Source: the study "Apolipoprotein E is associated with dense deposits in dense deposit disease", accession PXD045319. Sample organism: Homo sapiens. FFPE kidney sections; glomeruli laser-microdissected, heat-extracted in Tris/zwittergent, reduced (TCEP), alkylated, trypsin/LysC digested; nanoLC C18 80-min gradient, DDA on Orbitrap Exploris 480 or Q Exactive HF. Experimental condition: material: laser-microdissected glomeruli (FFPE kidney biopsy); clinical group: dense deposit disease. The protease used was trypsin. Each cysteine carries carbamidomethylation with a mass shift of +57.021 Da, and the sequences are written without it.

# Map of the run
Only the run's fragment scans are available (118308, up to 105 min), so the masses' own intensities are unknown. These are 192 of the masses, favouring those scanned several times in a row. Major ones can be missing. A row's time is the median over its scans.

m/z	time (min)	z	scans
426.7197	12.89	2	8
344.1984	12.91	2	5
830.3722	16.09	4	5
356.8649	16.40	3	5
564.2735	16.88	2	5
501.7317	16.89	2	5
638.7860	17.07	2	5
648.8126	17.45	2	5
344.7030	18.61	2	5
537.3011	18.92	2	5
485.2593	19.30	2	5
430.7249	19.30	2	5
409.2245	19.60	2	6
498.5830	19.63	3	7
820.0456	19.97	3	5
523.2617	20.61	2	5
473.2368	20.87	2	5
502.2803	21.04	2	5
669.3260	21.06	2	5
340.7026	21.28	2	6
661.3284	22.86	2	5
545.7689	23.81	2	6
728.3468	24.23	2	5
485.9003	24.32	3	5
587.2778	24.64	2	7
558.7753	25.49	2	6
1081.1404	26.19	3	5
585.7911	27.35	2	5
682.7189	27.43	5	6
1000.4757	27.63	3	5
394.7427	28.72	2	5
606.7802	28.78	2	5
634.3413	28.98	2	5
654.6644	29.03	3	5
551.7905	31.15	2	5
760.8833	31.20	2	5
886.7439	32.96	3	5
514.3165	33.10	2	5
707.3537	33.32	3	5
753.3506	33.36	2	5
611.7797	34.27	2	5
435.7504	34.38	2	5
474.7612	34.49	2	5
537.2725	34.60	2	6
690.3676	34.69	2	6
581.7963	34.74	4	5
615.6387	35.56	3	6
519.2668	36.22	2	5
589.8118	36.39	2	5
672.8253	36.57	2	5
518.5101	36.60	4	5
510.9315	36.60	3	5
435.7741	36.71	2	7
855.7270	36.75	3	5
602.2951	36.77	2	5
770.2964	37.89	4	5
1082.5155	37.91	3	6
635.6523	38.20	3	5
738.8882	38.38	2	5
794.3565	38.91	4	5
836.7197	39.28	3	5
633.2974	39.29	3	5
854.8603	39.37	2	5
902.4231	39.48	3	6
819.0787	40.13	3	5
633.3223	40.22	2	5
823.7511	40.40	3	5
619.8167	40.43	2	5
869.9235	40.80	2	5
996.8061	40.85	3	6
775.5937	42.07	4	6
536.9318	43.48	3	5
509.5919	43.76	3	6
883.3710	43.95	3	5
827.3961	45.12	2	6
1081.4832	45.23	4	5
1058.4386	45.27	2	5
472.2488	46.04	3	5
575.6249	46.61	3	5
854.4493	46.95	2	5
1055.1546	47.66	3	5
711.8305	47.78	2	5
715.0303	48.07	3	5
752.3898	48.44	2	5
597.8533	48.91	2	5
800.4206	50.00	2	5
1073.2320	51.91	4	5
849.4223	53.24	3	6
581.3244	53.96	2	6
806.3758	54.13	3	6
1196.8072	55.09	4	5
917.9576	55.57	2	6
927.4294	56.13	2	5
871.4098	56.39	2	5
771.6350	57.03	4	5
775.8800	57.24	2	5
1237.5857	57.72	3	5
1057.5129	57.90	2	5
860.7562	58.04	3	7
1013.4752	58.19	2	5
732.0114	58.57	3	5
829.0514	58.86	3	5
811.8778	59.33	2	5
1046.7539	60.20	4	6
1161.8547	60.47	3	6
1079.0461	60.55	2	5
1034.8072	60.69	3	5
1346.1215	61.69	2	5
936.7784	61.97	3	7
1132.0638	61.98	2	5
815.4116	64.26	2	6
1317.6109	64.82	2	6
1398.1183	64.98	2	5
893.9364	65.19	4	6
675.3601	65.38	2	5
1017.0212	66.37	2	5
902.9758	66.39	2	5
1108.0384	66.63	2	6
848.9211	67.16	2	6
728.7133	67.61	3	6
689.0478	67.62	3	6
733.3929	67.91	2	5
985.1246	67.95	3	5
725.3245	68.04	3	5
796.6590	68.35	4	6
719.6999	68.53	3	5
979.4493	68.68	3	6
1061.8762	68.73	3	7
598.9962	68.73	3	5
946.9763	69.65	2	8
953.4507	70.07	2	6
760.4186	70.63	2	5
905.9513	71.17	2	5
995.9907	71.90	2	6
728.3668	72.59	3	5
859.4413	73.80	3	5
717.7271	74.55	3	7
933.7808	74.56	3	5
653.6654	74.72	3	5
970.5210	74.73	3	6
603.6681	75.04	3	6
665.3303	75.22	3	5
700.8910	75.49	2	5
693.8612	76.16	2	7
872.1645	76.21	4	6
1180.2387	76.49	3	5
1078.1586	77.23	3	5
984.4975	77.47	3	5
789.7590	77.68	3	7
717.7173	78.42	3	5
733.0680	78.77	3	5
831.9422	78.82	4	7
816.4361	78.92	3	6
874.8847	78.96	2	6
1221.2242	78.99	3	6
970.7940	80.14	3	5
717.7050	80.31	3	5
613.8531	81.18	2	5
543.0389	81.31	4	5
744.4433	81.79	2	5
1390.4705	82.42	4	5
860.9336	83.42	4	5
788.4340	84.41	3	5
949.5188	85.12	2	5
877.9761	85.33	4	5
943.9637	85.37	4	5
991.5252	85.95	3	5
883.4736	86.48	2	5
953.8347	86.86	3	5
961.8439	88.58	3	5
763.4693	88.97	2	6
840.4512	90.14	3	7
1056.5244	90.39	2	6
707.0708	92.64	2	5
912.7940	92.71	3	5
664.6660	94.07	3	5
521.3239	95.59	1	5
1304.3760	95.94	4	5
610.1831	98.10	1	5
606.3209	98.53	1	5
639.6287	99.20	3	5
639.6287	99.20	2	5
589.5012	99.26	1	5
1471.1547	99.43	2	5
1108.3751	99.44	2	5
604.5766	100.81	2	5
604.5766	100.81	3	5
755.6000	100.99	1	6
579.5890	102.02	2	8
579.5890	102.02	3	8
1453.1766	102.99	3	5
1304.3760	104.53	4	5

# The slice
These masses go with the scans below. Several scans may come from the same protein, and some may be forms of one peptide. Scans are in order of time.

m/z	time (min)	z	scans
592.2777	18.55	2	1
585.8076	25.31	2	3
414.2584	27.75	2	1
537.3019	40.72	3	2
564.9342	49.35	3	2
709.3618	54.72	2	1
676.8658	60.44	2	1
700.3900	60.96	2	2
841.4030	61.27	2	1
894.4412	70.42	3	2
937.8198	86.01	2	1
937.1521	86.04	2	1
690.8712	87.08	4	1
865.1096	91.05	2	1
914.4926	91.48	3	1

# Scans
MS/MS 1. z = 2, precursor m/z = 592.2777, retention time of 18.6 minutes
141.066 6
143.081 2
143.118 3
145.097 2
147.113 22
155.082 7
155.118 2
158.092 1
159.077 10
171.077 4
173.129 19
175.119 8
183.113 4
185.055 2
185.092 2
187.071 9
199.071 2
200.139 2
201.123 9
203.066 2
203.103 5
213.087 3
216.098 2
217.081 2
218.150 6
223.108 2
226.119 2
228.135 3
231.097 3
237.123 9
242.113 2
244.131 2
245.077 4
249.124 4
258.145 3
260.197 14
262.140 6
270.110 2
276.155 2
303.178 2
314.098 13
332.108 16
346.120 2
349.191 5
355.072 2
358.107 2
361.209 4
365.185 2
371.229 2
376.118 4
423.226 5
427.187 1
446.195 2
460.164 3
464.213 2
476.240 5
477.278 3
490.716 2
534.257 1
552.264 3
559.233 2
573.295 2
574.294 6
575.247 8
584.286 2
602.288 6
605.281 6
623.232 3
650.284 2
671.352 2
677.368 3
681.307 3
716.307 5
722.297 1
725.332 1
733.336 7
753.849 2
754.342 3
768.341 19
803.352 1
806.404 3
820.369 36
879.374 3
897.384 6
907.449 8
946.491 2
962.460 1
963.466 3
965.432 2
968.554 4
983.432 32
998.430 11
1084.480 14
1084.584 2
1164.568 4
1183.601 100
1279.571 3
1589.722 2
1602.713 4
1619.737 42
Identified fragments: 147.113: y1 +K; 262.140: y2 +D; 361.209: y3 +V; 476.240: y4 +D; 605.281: y5 +E; 733.336: y6 +Q; 820.369: y7 +S; 983.432: y8 +Y; 1084.480: y9 +T; 201.123: b2 +VT; 244.131: y2-H2O; 716.307: y6-NH3; 183.113: b2-H2O; 173.129: a2
Plausible peptides:
  VTYSQEDVDK (confidence 99%)
Looks chimeric with: GETESEEFEK [z=2] - 187.071: b2; 276.155: y2; 423.226: y3; 552.264: y4; 681.307: y5; 768.341: y6; 897.384: y7; 998.430: y8

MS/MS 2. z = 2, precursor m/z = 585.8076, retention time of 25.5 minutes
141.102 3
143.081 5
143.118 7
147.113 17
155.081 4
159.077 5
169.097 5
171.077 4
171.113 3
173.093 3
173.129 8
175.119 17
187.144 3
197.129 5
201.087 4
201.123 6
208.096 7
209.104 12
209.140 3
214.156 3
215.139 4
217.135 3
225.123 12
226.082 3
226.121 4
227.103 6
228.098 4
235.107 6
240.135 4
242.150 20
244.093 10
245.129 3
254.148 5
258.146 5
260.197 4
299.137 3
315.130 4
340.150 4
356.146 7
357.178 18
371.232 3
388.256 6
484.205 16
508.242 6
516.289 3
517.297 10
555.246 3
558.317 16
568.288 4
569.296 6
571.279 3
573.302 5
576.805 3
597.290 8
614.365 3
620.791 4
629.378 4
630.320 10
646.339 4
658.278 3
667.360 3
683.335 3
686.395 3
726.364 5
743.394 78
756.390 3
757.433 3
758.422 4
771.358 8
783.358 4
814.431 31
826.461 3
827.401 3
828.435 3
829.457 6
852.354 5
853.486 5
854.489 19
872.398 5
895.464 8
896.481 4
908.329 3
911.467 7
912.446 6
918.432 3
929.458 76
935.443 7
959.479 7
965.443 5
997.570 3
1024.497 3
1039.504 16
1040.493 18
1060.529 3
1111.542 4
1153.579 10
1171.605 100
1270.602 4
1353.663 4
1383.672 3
Identified fragments: 147.113: y1 +K; 260.197: y2 +L; 388.256: y3 +Q; 517.297: y4 +E; 646.339: y5 +E; 743.394: y6 +P; 814.431: y7 +A; 929.458: y8 +D; 242.150: b2 +LQ; 357.178: b3 +D; 783.358: b7; 1024.497: b9 +QL; 371.232: y3-NH3; 726.364: y6-NH3; 1039.504: y9-H2O; 1040.493: y9-NH3; 225.123: b2-NH3; 340.150: b3-NH3; 508.242: b5-NH3; 214.156: a2; 576.805: parent-H2O²⁺; 141.102: int AP-CO; 169.097: int AP; 227.103: int PE; 244.093: int QD; 315.130: int QDA; 356.146: int PEE; 484.205: int PEEQ; 597.290: int PEEQL
Plausible peptides:
  LQDAPEEQLK (confidence 90%)

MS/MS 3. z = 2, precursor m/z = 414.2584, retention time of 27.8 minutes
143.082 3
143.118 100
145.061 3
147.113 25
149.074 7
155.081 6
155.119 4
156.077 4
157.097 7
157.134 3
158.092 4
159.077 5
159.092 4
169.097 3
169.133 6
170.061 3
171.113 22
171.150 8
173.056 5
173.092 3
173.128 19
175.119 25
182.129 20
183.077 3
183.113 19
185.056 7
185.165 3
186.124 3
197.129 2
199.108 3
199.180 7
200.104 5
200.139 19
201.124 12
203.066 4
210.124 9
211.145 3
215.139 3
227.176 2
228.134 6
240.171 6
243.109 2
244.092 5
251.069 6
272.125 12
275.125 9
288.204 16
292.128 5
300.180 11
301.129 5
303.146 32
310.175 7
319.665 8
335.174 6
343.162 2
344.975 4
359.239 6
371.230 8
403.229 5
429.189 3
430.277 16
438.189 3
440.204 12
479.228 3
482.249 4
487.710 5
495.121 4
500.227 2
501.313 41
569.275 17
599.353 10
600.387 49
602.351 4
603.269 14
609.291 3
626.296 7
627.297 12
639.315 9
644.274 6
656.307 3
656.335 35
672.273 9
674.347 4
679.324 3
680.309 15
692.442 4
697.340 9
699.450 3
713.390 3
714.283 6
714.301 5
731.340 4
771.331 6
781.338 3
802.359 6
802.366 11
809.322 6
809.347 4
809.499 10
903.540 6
Identified fragments: 175.119: y1 +R; 288.204: y2 +L; 359.239: y3 +A; 430.277: y4 +A; 501.313: y5 +A; 600.387: y6 +V; 699.450: y7 +V; 228.134: b2 +QV; 158.092: y1-NH3; 210.124: b2-H2O; 310.175: b3-NH3; 200.139: a2
Plausible peptides:
  QVVAAALR (confidence 99%)

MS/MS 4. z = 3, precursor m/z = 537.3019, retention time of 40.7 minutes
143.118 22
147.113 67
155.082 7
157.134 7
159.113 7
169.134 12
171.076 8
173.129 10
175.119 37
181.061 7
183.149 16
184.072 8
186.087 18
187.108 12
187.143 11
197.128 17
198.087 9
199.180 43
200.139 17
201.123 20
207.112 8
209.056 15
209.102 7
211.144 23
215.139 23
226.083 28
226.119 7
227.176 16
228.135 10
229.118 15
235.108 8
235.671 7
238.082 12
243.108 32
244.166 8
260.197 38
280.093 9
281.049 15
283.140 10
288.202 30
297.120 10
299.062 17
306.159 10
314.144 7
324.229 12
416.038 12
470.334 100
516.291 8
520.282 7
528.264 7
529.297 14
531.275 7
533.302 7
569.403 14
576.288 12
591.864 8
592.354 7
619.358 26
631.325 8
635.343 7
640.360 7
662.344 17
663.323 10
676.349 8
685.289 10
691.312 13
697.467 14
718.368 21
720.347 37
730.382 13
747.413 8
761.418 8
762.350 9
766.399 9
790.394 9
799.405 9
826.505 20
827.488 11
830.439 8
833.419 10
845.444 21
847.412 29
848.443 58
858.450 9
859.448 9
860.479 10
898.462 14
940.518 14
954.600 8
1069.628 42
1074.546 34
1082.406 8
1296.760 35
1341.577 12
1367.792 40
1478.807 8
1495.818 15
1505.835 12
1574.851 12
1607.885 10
Identified fragments: 147.113: y1 +K; 260.197: y2 +L; 187.143: y3²⁺ +L; 470.334: y4 +P; 235.671: y4²⁺; 569.403: y5 +V; 697.467: y6 +Q; 826.505: y7 +E; 954.600: y8 +K; 1069.628: y9 +D; 591.864: y10²⁺ +L; 1296.760: y11 +N; 1367.792: y12 +A; 243.108: b2 +NQ; 314.144: b3 +A; 640.360: y11-NH3²⁺; 226.083: b2-NH3; 297.120: b3-NH3; 324.229: int PLL
Plausible peptides:
  NQANLDKEQVPLLK (confidence 99%)
Looks chimeric with: LLSVEGSTLR [z=2] - 175.119: y1; 227.176: b2; 288.202: y2; 533.302: y5; 662.344: y6; 761.418: y7; 848.443: y8

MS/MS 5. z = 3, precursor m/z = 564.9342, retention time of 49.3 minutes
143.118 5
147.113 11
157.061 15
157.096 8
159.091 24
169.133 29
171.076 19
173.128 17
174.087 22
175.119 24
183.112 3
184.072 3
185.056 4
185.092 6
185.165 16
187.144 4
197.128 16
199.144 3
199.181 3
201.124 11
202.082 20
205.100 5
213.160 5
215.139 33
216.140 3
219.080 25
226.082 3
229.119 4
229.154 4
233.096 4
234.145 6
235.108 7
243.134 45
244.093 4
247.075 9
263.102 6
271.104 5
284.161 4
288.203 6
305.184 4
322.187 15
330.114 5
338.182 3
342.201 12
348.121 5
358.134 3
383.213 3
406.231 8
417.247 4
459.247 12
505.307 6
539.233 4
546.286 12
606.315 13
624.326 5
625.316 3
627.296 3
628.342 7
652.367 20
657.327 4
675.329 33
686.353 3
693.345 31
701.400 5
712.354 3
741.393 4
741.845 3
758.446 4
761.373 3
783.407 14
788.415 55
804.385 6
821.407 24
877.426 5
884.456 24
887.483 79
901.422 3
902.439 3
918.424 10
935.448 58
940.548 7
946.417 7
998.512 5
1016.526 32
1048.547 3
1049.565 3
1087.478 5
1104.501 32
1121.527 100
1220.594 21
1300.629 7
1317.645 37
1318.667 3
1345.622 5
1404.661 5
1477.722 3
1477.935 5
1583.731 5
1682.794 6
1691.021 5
Identified fragments: 175.119: y1 +R; 322.187: y2 +F; 459.247: y3 +H; 606.315: y4 +F; 693.345: y5 +S; 821.407: y6 +Q; 935.448: y7 +N; 1121.527: y8 +W; 1220.594: y9 +V; 1317.645: y10 +P; 202.082: b2 +NS; 1087.478: b10; 675.329: y5-H2O; 804.385: y6-NH3; 918.424: y7-NH3; 1104.501: y8-NH3; 1300.629: y10-NH3; 184.072: b2-H2O; 185.056: b2-NH3; 271.104: b3-H2O; 358.134: b4-H2O; 174.087: a2; 157.096: int SP-CO; 169.133: int PV-CO; 185.092: int SP; 197.128: int PV; 235.108: int SF; 284.161: int SPV; 159.091: W immonium
Plausible peptides:
  NSSSPVWNQSFHFR (confidence 99%)
Looks chimeric with: DMTMFVTASK [z=2] - 147.113: y1; 234.145: y2; 247.075: b2; 305.184: y3; 348.121: b3; 406.231: y4; 652.367: y6; 783.407: y7; 884.456: y8

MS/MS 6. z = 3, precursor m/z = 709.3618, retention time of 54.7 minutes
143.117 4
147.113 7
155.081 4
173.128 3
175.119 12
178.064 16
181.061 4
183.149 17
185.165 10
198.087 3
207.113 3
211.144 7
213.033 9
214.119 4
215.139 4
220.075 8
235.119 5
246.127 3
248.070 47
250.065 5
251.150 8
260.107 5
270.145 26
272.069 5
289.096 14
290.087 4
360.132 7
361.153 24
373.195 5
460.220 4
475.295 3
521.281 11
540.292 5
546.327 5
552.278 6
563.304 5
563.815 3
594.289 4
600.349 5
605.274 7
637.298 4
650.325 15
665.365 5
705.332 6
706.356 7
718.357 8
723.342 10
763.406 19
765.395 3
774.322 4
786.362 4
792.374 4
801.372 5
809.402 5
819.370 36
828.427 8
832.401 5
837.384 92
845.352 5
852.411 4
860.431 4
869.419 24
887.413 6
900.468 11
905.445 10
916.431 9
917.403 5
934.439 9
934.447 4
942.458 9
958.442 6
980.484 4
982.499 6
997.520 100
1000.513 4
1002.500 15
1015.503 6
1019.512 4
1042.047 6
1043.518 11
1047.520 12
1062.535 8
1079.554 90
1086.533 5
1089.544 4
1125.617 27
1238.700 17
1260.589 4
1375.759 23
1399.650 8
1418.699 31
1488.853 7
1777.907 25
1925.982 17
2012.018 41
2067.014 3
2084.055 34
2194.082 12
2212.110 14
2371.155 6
Identified fragments: 147.113: y1 +K; 546.327: y5; 706.356: y6 +C; 869.419: y7 +Y; 982.499: y8 +I; 1079.554: y9 +P; 1925.982: y17; 723.342: b7; 837.384: b8 +N; 934.439: b9 +P; 1047.520: b10 +L; 1062.535: y9-NH3; 705.332: b7-H2O; 819.370: b8-H2O; 916.431: b9-H2O; 917.403: b9-NH3; 605.274: int PIYCA; 718.357: int PIYCAL
Plausible peptides:
  EALSHGQNPLPIYCALNTK (confidence 99%)
Looks chimeric with: SCLVCQASFCELHLKPHLEGAAFR [z=4] - 175.119: y1; 248.070: b2; 361.153: b3; 460.220: b4; 521.281: y5; 650.325: y6; 763.406: y7; 900.468: y8; 997.520: y9; 1125.617: y10; 1238.700: y11; 1375.759: y12; 1488.853: y13; 1777.907: y15; 2012.018: y17; 2371.155: y20

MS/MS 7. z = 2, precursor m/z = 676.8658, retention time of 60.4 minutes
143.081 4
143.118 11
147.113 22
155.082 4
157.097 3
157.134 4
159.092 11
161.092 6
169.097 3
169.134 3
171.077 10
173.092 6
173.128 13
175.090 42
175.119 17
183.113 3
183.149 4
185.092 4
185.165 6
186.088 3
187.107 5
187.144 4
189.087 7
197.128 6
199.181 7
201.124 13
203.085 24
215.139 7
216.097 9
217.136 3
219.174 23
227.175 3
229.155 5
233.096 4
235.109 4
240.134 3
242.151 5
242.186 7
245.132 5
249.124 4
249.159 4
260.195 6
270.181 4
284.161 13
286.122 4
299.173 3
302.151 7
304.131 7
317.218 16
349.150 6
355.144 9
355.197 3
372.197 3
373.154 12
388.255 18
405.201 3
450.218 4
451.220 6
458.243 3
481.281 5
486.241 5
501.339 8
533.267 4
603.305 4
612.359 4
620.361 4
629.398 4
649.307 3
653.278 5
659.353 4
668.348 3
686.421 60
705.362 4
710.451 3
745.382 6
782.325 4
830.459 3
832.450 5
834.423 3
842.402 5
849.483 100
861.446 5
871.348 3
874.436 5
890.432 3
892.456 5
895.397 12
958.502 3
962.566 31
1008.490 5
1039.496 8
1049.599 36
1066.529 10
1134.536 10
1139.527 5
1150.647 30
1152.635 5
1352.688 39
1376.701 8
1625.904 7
Identified fragments: 147.113: y1 +K; 260.195: y2 +L; 317.218: y3 +G; 388.255: y4 +A; 501.339: y5 +L; 629.398: y6 +Q; 686.421: y7 +G; 849.483: y8 +Y; 962.566: y9 +L; 1049.599: y10 +S; 1150.647: y11 +T; 203.085: b2 +AM; 304.131: b3 +T; 242.186: y2-H2O; 832.450: y8-NH3; 286.122: b3-H2O; 373.154: b4-H2O; 486.241: b5-H2O; 649.307: b6-H2O; 175.090: a2; 668.348: parent-NH3²⁺; 161.092: int TS-CO; 171.077: int TS-H2O; 173.128: int SL-CO; 183.113: int SL-H2O; 186.088: int GQ; 189.087: int TS; 201.124: int SL; 233.096: int MT; 242.151: int QL; 299.173: int GQL; 349.150: int YGQ
Plausible peptides:
  AMTSLYGQLAGLK (confidence 99%)

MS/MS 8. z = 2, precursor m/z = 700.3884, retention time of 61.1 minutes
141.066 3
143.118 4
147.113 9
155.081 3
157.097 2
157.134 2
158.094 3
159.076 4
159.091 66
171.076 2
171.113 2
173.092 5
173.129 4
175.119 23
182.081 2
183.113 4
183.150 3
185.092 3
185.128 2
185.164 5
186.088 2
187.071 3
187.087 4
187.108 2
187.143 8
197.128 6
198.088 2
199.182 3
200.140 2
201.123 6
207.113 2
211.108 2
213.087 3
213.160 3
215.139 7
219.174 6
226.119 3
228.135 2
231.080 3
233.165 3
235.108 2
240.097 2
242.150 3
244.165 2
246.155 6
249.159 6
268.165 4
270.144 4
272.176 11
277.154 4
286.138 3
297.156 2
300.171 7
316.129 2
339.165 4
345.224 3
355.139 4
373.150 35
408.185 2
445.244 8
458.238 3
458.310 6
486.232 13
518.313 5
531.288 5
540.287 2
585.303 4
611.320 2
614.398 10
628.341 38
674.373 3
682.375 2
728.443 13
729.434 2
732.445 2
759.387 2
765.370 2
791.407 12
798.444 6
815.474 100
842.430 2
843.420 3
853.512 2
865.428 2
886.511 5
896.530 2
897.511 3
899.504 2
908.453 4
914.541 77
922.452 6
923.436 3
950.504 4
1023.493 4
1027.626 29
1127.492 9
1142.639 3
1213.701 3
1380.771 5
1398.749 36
Identified fragments: 175.119: y1 +R; 246.155: y2 +A; 345.224: y3 +V; 458.310: y4 +L; 614.398: y6 +GV; 728.443: y7 +N; 815.474: y8 +S; 914.541: y9 +V; 1027.626: y10 +L; 1213.701: y11 +W; 187.071: b2 +GE; 373.150: b3 +W; 486.232: b4 +L; 585.303: b5 +V; 158.094: y1-NH3; 798.444: y8-NH3; 896.530: y9-H2O; 897.511: y9-NH3; 355.139: b3-H2O; 159.076: a2; 458.238: a4; 143.118: int VA-CO; 157.097: int GV; 171.113: int VA; 185.164: int LV-CO; 187.108: int VS; 213.160: int LV; 272.176: int WL-CO; 300.171: int WL; 316.129: int EW; 159.091: W immonium
Plausible peptides:
  GEWLVSNGVLVAR (confidence 99%)

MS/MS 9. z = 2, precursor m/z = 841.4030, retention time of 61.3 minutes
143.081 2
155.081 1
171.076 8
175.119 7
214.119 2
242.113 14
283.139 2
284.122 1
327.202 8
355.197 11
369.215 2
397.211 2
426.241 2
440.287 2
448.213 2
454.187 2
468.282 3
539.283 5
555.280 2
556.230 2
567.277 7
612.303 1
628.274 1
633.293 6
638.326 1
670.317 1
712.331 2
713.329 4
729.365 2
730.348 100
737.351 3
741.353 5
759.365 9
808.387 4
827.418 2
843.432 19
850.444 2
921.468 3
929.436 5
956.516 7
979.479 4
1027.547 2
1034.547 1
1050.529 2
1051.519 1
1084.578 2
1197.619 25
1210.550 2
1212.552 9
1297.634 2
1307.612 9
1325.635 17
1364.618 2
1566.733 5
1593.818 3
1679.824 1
Identified fragments: 175.119: y1 +R; 850.444: y7; 979.479: y8 +E; 1050.529: y9 +A; 1210.550: y10 +C; 1307.612: y11 +P; 1364.618: y12 +G
Plausible peptides:
  LGFGPCAEEQAFLSR (confidence 90%)

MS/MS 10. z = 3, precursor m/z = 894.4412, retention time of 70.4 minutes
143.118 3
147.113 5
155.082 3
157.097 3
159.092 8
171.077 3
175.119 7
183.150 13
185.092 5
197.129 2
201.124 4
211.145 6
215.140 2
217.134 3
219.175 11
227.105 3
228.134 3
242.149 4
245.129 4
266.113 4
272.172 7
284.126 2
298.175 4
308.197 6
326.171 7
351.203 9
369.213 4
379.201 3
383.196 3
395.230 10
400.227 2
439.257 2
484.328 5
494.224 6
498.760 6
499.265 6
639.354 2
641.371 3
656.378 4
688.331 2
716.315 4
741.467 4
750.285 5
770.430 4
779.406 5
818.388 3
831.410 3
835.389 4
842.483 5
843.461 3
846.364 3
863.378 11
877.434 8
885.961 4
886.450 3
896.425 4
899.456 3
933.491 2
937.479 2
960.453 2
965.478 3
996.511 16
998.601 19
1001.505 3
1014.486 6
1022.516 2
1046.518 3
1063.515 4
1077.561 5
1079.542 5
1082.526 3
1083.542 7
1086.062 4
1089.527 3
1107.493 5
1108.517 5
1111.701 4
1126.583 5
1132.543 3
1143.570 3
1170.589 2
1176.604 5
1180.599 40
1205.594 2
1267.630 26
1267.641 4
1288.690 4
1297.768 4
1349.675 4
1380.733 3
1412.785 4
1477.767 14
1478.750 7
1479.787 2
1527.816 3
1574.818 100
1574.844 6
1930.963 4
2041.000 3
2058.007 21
Identified fragments: 175.119: y1 +R; 272.172: y2 +P; 400.227: y3 +Q; 641.371: y5 +QL; 899.456: y7 +EE; 996.511: y8 +P; 498.760: y8²⁺; 1083.542: y9 +S; 1180.599: y10 +P; 1267.630: y11 +S; 1477.767: y13 +PI; 1574.818: y14 +P; 750.285: b6; 863.378: b7 +I; 1107.493: b9 +PF; 779.406: y14-NH3²⁺; 157.097: int SP-CO; 183.150: int IP-CO; 185.092: int SP; 201.124: int IS; 211.145: int IP; 217.134: int PF-CO; 227.105: int PE; 242.149: int QL; 245.129: int PF; 298.175: int PIS; 308.197: int PPI; 395.230: int PPIS; 639.354: int PFPPIS; 499.265: y8²⁺+i
Plausible peptides:
  FCQEQGIPFPPISPSPEEQLQPR (confidence 99%)

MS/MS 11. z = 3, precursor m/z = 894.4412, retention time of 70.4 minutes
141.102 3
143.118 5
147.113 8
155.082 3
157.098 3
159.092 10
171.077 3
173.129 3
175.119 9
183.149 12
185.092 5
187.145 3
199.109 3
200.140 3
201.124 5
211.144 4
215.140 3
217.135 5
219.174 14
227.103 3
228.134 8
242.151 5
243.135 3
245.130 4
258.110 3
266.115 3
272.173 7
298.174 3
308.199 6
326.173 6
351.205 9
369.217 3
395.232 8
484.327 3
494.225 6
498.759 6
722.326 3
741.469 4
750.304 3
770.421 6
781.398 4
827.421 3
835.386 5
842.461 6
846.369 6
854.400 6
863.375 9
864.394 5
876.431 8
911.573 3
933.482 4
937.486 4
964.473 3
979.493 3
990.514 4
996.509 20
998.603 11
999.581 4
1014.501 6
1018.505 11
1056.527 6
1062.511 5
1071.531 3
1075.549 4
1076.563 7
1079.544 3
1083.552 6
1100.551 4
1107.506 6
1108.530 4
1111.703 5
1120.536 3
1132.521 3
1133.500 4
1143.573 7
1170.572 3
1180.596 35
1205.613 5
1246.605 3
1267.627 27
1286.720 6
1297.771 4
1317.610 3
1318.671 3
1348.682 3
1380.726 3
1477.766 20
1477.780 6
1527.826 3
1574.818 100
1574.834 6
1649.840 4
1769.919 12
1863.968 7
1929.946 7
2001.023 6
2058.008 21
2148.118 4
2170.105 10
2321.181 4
Same precursor as scan 10 and at about the same time. Recurring here: scan 10's y2, y8, y8²⁺, y9, y10, y11, y13 and y14.
Identified fragments: 175.119: y1 +R; 272.173: y2 +P; 770.421: y6; 996.509: y8 +PE; 498.759: y8²⁺; 1083.552: y9 +S; 1180.596: y10 +P; 1267.627: y11 +S; 1380.726: y12 +I; 1477.766: y13 +P; 1574.818: y14 +P; 863.375: b7; 1107.506: b9 +PF; 979.493: y8-NH3; 298.174: int PIS; 308.199: int PPI; 395.232: int PPIS
Plausible peptides:
  FCQEQGIPFPPISPSPEEQLQPR (confidence 99%)

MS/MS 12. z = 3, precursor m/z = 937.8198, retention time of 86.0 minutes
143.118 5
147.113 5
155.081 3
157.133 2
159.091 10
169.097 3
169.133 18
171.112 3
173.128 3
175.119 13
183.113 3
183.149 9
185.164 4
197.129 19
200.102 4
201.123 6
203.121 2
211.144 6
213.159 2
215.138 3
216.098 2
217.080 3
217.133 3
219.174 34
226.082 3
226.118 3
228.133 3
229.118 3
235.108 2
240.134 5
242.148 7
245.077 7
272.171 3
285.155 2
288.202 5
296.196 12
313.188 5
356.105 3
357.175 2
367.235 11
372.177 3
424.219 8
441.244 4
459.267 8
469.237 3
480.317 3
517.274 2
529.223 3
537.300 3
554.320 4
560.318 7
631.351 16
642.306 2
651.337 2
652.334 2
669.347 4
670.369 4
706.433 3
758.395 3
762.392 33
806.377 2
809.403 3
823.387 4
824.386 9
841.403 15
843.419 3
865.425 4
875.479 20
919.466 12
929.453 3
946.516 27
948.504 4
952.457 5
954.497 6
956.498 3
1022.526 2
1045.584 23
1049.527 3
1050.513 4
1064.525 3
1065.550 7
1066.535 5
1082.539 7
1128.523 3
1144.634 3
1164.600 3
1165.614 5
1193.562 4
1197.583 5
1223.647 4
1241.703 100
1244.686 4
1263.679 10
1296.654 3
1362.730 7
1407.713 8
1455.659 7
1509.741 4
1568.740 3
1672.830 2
Identified fragments: 175.119: y1 +R; 288.202: y2 +I; 459.267: y5 +GGG; 560.318: y6 +T; 631.351: y7 +A; 762.392: y8 +M; 875.479: y9 +I; 946.516: y10 +A; 1045.584: y11 +V; 1144.634: y12 +V; 1241.703: y13 +P; 200.102: b2 +QA; 313.188: b3 +L; 441.244: b4 +Q; 554.320: b5 +L; 669.347: b6 +D; 841.403: b8 +GD; 954.497: b9 +L; 1082.539: b10 +Q; 1455.659: b13 +EDE; 1568.740: b14 +I; 919.466: y18-H2O²⁺; 1296.654: y25-H2O²⁺; 424.219: b4-NH3; 537.300: b5-NH3; 651.337: b6-H2O; 652.334: b6-NH3; 823.387: b8-H2O; 824.386: b8-NH3; 1064.525: b10-H2O; 1193.562: b11-H2O; 143.118: int VA-CO; 169.133: int PV-CO; 171.112: int VA; 183.149: int IP-CO; 197.129: int PV; 201.123: int LD-CO; 211.144: int IP; 216.098: int TGG; 217.080: int ED-CO; 228.133: int GGI; 229.118: int LD; 242.148: int LQ; 245.077: int ED; 285.155: int GGGI; 296.196: int PVV; 357.175: int QLD; 367.235: int PVVA; 480.317: int PVVAI
Plausible peptides:
  QALQLDGDLQEDEIPVVAIMATGGGIR at M+2 (confidence 99%)

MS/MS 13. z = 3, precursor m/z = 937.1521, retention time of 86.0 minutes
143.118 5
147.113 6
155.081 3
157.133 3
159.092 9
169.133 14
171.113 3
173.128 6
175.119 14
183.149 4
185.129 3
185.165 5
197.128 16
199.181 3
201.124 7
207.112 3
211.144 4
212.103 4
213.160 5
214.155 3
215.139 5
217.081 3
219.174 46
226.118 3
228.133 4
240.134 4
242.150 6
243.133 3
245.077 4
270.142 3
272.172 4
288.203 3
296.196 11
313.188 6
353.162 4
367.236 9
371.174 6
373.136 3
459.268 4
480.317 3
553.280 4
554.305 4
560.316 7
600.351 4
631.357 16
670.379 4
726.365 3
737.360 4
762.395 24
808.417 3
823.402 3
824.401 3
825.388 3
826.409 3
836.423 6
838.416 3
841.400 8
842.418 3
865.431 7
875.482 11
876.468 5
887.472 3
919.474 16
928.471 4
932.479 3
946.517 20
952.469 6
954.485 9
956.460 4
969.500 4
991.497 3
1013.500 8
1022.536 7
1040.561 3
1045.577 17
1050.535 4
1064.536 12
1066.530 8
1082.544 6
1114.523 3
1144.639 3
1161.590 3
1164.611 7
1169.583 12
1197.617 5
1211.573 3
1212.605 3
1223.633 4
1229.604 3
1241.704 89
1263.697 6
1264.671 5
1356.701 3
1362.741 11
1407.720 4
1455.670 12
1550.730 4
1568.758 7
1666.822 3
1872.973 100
Identified fragments: 175.119: y1 +R; 288.203: y2 +I; 459.268: y5 +GGG; 560.316: y6 +T; 631.357: y7 +A; 762.395: y8 +M; 875.482: y9 +I; 946.517: y10 +A; 1045.577: y11 +V; 1144.639: y12 +V; 1241.704: y13 +P; 928.471: y18²⁺; 313.188: b3 +QAL; 726.365: b7; 841.400: b8 +D; 954.485: b9 +L; 1082.544: b10 +Q; 1211.573: b11 +E; 1455.670: b13 +DE; 1568.758: b14 +I; 919.474: y18-H2O²⁺; 823.402: b8-H2O; 1064.536: b10-H2O; 1550.730: b14-H2O; 228.133: int GGI; 296.196: int PVV; 367.236: int PVVA; 373.136: int QED; 480.317: int PVVAI; 824.401: b8-H2O+i
Plausible peptides:
  QALQLDGDLQEDEIPVVAIMATGGGIR (confidence 99%)

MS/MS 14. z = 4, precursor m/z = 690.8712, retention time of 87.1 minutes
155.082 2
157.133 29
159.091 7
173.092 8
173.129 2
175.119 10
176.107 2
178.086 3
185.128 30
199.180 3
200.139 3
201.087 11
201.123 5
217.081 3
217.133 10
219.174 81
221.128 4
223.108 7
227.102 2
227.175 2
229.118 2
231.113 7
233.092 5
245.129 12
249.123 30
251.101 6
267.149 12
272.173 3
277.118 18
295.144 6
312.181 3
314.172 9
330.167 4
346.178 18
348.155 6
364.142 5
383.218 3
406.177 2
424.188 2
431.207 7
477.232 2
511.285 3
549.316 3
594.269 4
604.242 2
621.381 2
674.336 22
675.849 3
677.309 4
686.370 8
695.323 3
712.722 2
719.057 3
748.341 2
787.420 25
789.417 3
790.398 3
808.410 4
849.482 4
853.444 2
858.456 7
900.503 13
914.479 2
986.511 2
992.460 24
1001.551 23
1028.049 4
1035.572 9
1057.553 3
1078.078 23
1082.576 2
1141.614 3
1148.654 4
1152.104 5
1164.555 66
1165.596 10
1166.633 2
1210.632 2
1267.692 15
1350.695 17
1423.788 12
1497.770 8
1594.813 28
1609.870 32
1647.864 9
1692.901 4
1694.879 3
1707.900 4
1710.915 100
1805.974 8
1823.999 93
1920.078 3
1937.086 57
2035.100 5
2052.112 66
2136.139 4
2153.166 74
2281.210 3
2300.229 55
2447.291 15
Identified fragments: 175.119: y1 +R; 549.316: y4 +NFL; 686.370: y5 +H; 787.420: y6 +T; 858.456: y7 +A; 986.511: y8 +Q; 1057.553: y9 +A; 1267.692: y11 +PL; 1423.788: y12 +R; 1609.870: y13 +W; 1710.915: y14 +T; 1823.999: y15 +L; 1937.086: y16 +L; 2052.112: y17 +D; 2153.166: y18 +T; 2300.229: y19 +F; 2447.291: y20 +F; 185.128: b2 +IA; 314.172: b3 +E; 1692.901: y14-H2O; 2035.100: y17-NH3; 2136.139: y18-NH3; 1141.614: y19-H2O²⁺; 157.133: a2; 155.082: int AT-H2O; 173.092: int AT; 199.180: int LL-CO; 201.087: int AE; 201.123: int DL-CO; 217.081: int TD; 221.128: int FT-CO; 227.175: int LL; 229.118: int DL; 231.113: int FT-H2O; 249.123: int FT; 267.149: int FF-CO; 277.118: int EF; 295.144: int FF; 330.167: int TDL; 348.155: int AEF; 406.177: int EFF-H2O; 424.188: int EFF; 477.232: int FTDL; 159.091: W immonium
Plausible peptides:
  IAEFFTDLLTWRPLAQATHNFLR (confidence 99%)
Looks chimeric with: YSLLPFWYTLLYQAHR [z=3] - 251.101: b2; 674.336: y5; 900.503: y7; 1001.551: y8; 1350.695: y10; 1497.770: y11; 1594.813: y12; 1707.900: y13

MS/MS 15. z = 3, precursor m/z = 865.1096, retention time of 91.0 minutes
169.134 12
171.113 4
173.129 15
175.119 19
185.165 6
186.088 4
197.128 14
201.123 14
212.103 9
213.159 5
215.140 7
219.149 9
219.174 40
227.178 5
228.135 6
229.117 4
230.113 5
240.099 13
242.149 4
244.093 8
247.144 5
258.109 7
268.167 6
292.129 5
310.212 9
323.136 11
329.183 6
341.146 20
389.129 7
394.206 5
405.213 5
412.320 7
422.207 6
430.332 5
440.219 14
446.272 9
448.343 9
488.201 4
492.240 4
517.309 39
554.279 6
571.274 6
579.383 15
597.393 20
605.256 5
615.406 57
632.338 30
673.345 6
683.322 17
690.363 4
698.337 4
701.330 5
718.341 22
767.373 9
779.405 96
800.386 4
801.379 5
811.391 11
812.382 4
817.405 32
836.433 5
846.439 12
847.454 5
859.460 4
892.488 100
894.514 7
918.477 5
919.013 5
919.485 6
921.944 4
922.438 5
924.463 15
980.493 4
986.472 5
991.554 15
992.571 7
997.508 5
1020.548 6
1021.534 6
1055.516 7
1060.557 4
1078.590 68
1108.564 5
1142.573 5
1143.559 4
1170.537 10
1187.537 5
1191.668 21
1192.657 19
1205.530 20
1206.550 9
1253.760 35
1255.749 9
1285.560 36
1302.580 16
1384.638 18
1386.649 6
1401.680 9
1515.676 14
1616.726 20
Identified fragments: 175.119: y1 +R; 446.272: y4 +GTL; 517.309: y5 +A; 632.338: y6 +D; 779.405: y7 +F; 892.488: y8 +L; 991.554: y9 +V; 1078.590: y10 +S; 1191.668: y11 +L; 247.144: b2 +VF; 605.256: b5 +DQD; 718.341: b6 +L; 817.405: b7 +V; 1205.530: b11; 1302.580: b12 +P; 800.386: b7-NH3; 1285.560: b12-NH3; 1384.638: b13-NH3; 219.149: a2; 169.134: int PV-CO; 173.129: int VT-CO; 185.165: int LV-CO; 197.128: int PV; 201.123: int VT; 212.103: int AGT-H2O; 213.159: int LV; 215.140: int TL; 229.117: int DL; 230.113: int AGT; 244.093: int DQ; 310.212: int PVL; 389.129: int TGDD
Plausible peptides:
  VFDQDLVTGDDPVLSVLFDAGTLR at M+1 (confidence 99%)

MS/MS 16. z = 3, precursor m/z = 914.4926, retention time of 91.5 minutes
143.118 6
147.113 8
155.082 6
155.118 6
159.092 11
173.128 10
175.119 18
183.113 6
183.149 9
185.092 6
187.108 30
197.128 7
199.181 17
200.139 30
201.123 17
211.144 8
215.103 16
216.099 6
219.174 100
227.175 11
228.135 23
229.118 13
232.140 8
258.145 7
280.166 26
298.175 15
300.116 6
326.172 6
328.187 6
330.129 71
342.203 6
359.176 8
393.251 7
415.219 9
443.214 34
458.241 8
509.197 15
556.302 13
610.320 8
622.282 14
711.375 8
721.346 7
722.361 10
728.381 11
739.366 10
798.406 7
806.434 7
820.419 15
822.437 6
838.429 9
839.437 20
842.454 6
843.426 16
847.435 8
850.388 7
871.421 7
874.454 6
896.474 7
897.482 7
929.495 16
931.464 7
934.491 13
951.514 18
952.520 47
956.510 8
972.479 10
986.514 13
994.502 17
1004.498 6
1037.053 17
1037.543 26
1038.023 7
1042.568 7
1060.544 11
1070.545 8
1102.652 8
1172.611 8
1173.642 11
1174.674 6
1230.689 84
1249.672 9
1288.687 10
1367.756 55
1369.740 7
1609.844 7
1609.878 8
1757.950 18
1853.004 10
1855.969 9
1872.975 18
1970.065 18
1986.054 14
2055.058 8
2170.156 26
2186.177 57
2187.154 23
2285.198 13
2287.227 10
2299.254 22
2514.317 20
Identified fragments: 175.119: y1 +R; 232.140: y2 +G; 1230.689: y11; 1367.756: y12 +H; 1757.950: y15 +YNL; 1872.975: y16 +D; 1986.054: y17 +L; 1037.053: y18²⁺ +S; 2186.177: y19 +L; 2299.254: y20 +I; 215.103: b2 +DV; 330.129: b3 +D; 443.214: b4 +L; 556.302: b5 +I; 820.419: b15²⁺; 2055.058: y18-H2O; 187.108: a2; 415.219: a4; 328.187: int VDL; 342.203: int DLI
Plausible peptides:
  DVDLILSLDYNLHGAFQQLQLLGR (confidence 99%)

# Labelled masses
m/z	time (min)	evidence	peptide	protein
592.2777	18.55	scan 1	VTYSQEDVDK	PLA2G4B
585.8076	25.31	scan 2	LQDAPEEQLK	PLA2G4B
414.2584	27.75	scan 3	QVVAAALR	PLA2G4B
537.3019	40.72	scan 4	NQANLDKEQVPLLK	PLA2G4B
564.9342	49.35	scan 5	NSSSPVWNQSFHFR	PLA2G4B
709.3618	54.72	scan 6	EALSHGQNPLPIYCALNTK	PLA2G4B
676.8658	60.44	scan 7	AMTSLYGQLAGLK	PLA2G4B
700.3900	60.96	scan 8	GEWLVSNGVLVAR	PLA2G4B
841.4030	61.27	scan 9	LGFGPCAEEQAFLSR	PLA2G4B
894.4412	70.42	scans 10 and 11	FCQEQGIPFPPISPSPEEQLQPR	PLA2G4B
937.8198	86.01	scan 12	QALQLDGDLQEDEIPVVAIMATGGGIR at M+2	PLA2G4B
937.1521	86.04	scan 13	QALQLDGDLQEDEIPVVAIMATGGGIR	PLA2G4B
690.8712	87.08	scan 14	IAEFFTDLLTWRPLAQATHNFLR	PLA2G4B
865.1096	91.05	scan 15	VFDQDLVTGDDPVLSVLFDAGTLR at M+1	PLA2G4B
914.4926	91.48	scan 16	DVDLILSLDYNLHGAFQQLQLLGR	PLA2G4B

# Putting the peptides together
- Scans 1, 2, 3, 4, 5, 6, 7, 8, 9, 10, 11, 12, 13, 14, 15 and 16: 14 peptides of Cytosolic phospholipase A2 beta (PLA2G4B, P0C869). These scans cover residues 54-67, 80-103, 135-147, 206-215, 256-270, 273-320, 424-442, 529-542, 553-575, 633-679 and 739-748 of its 781 residues.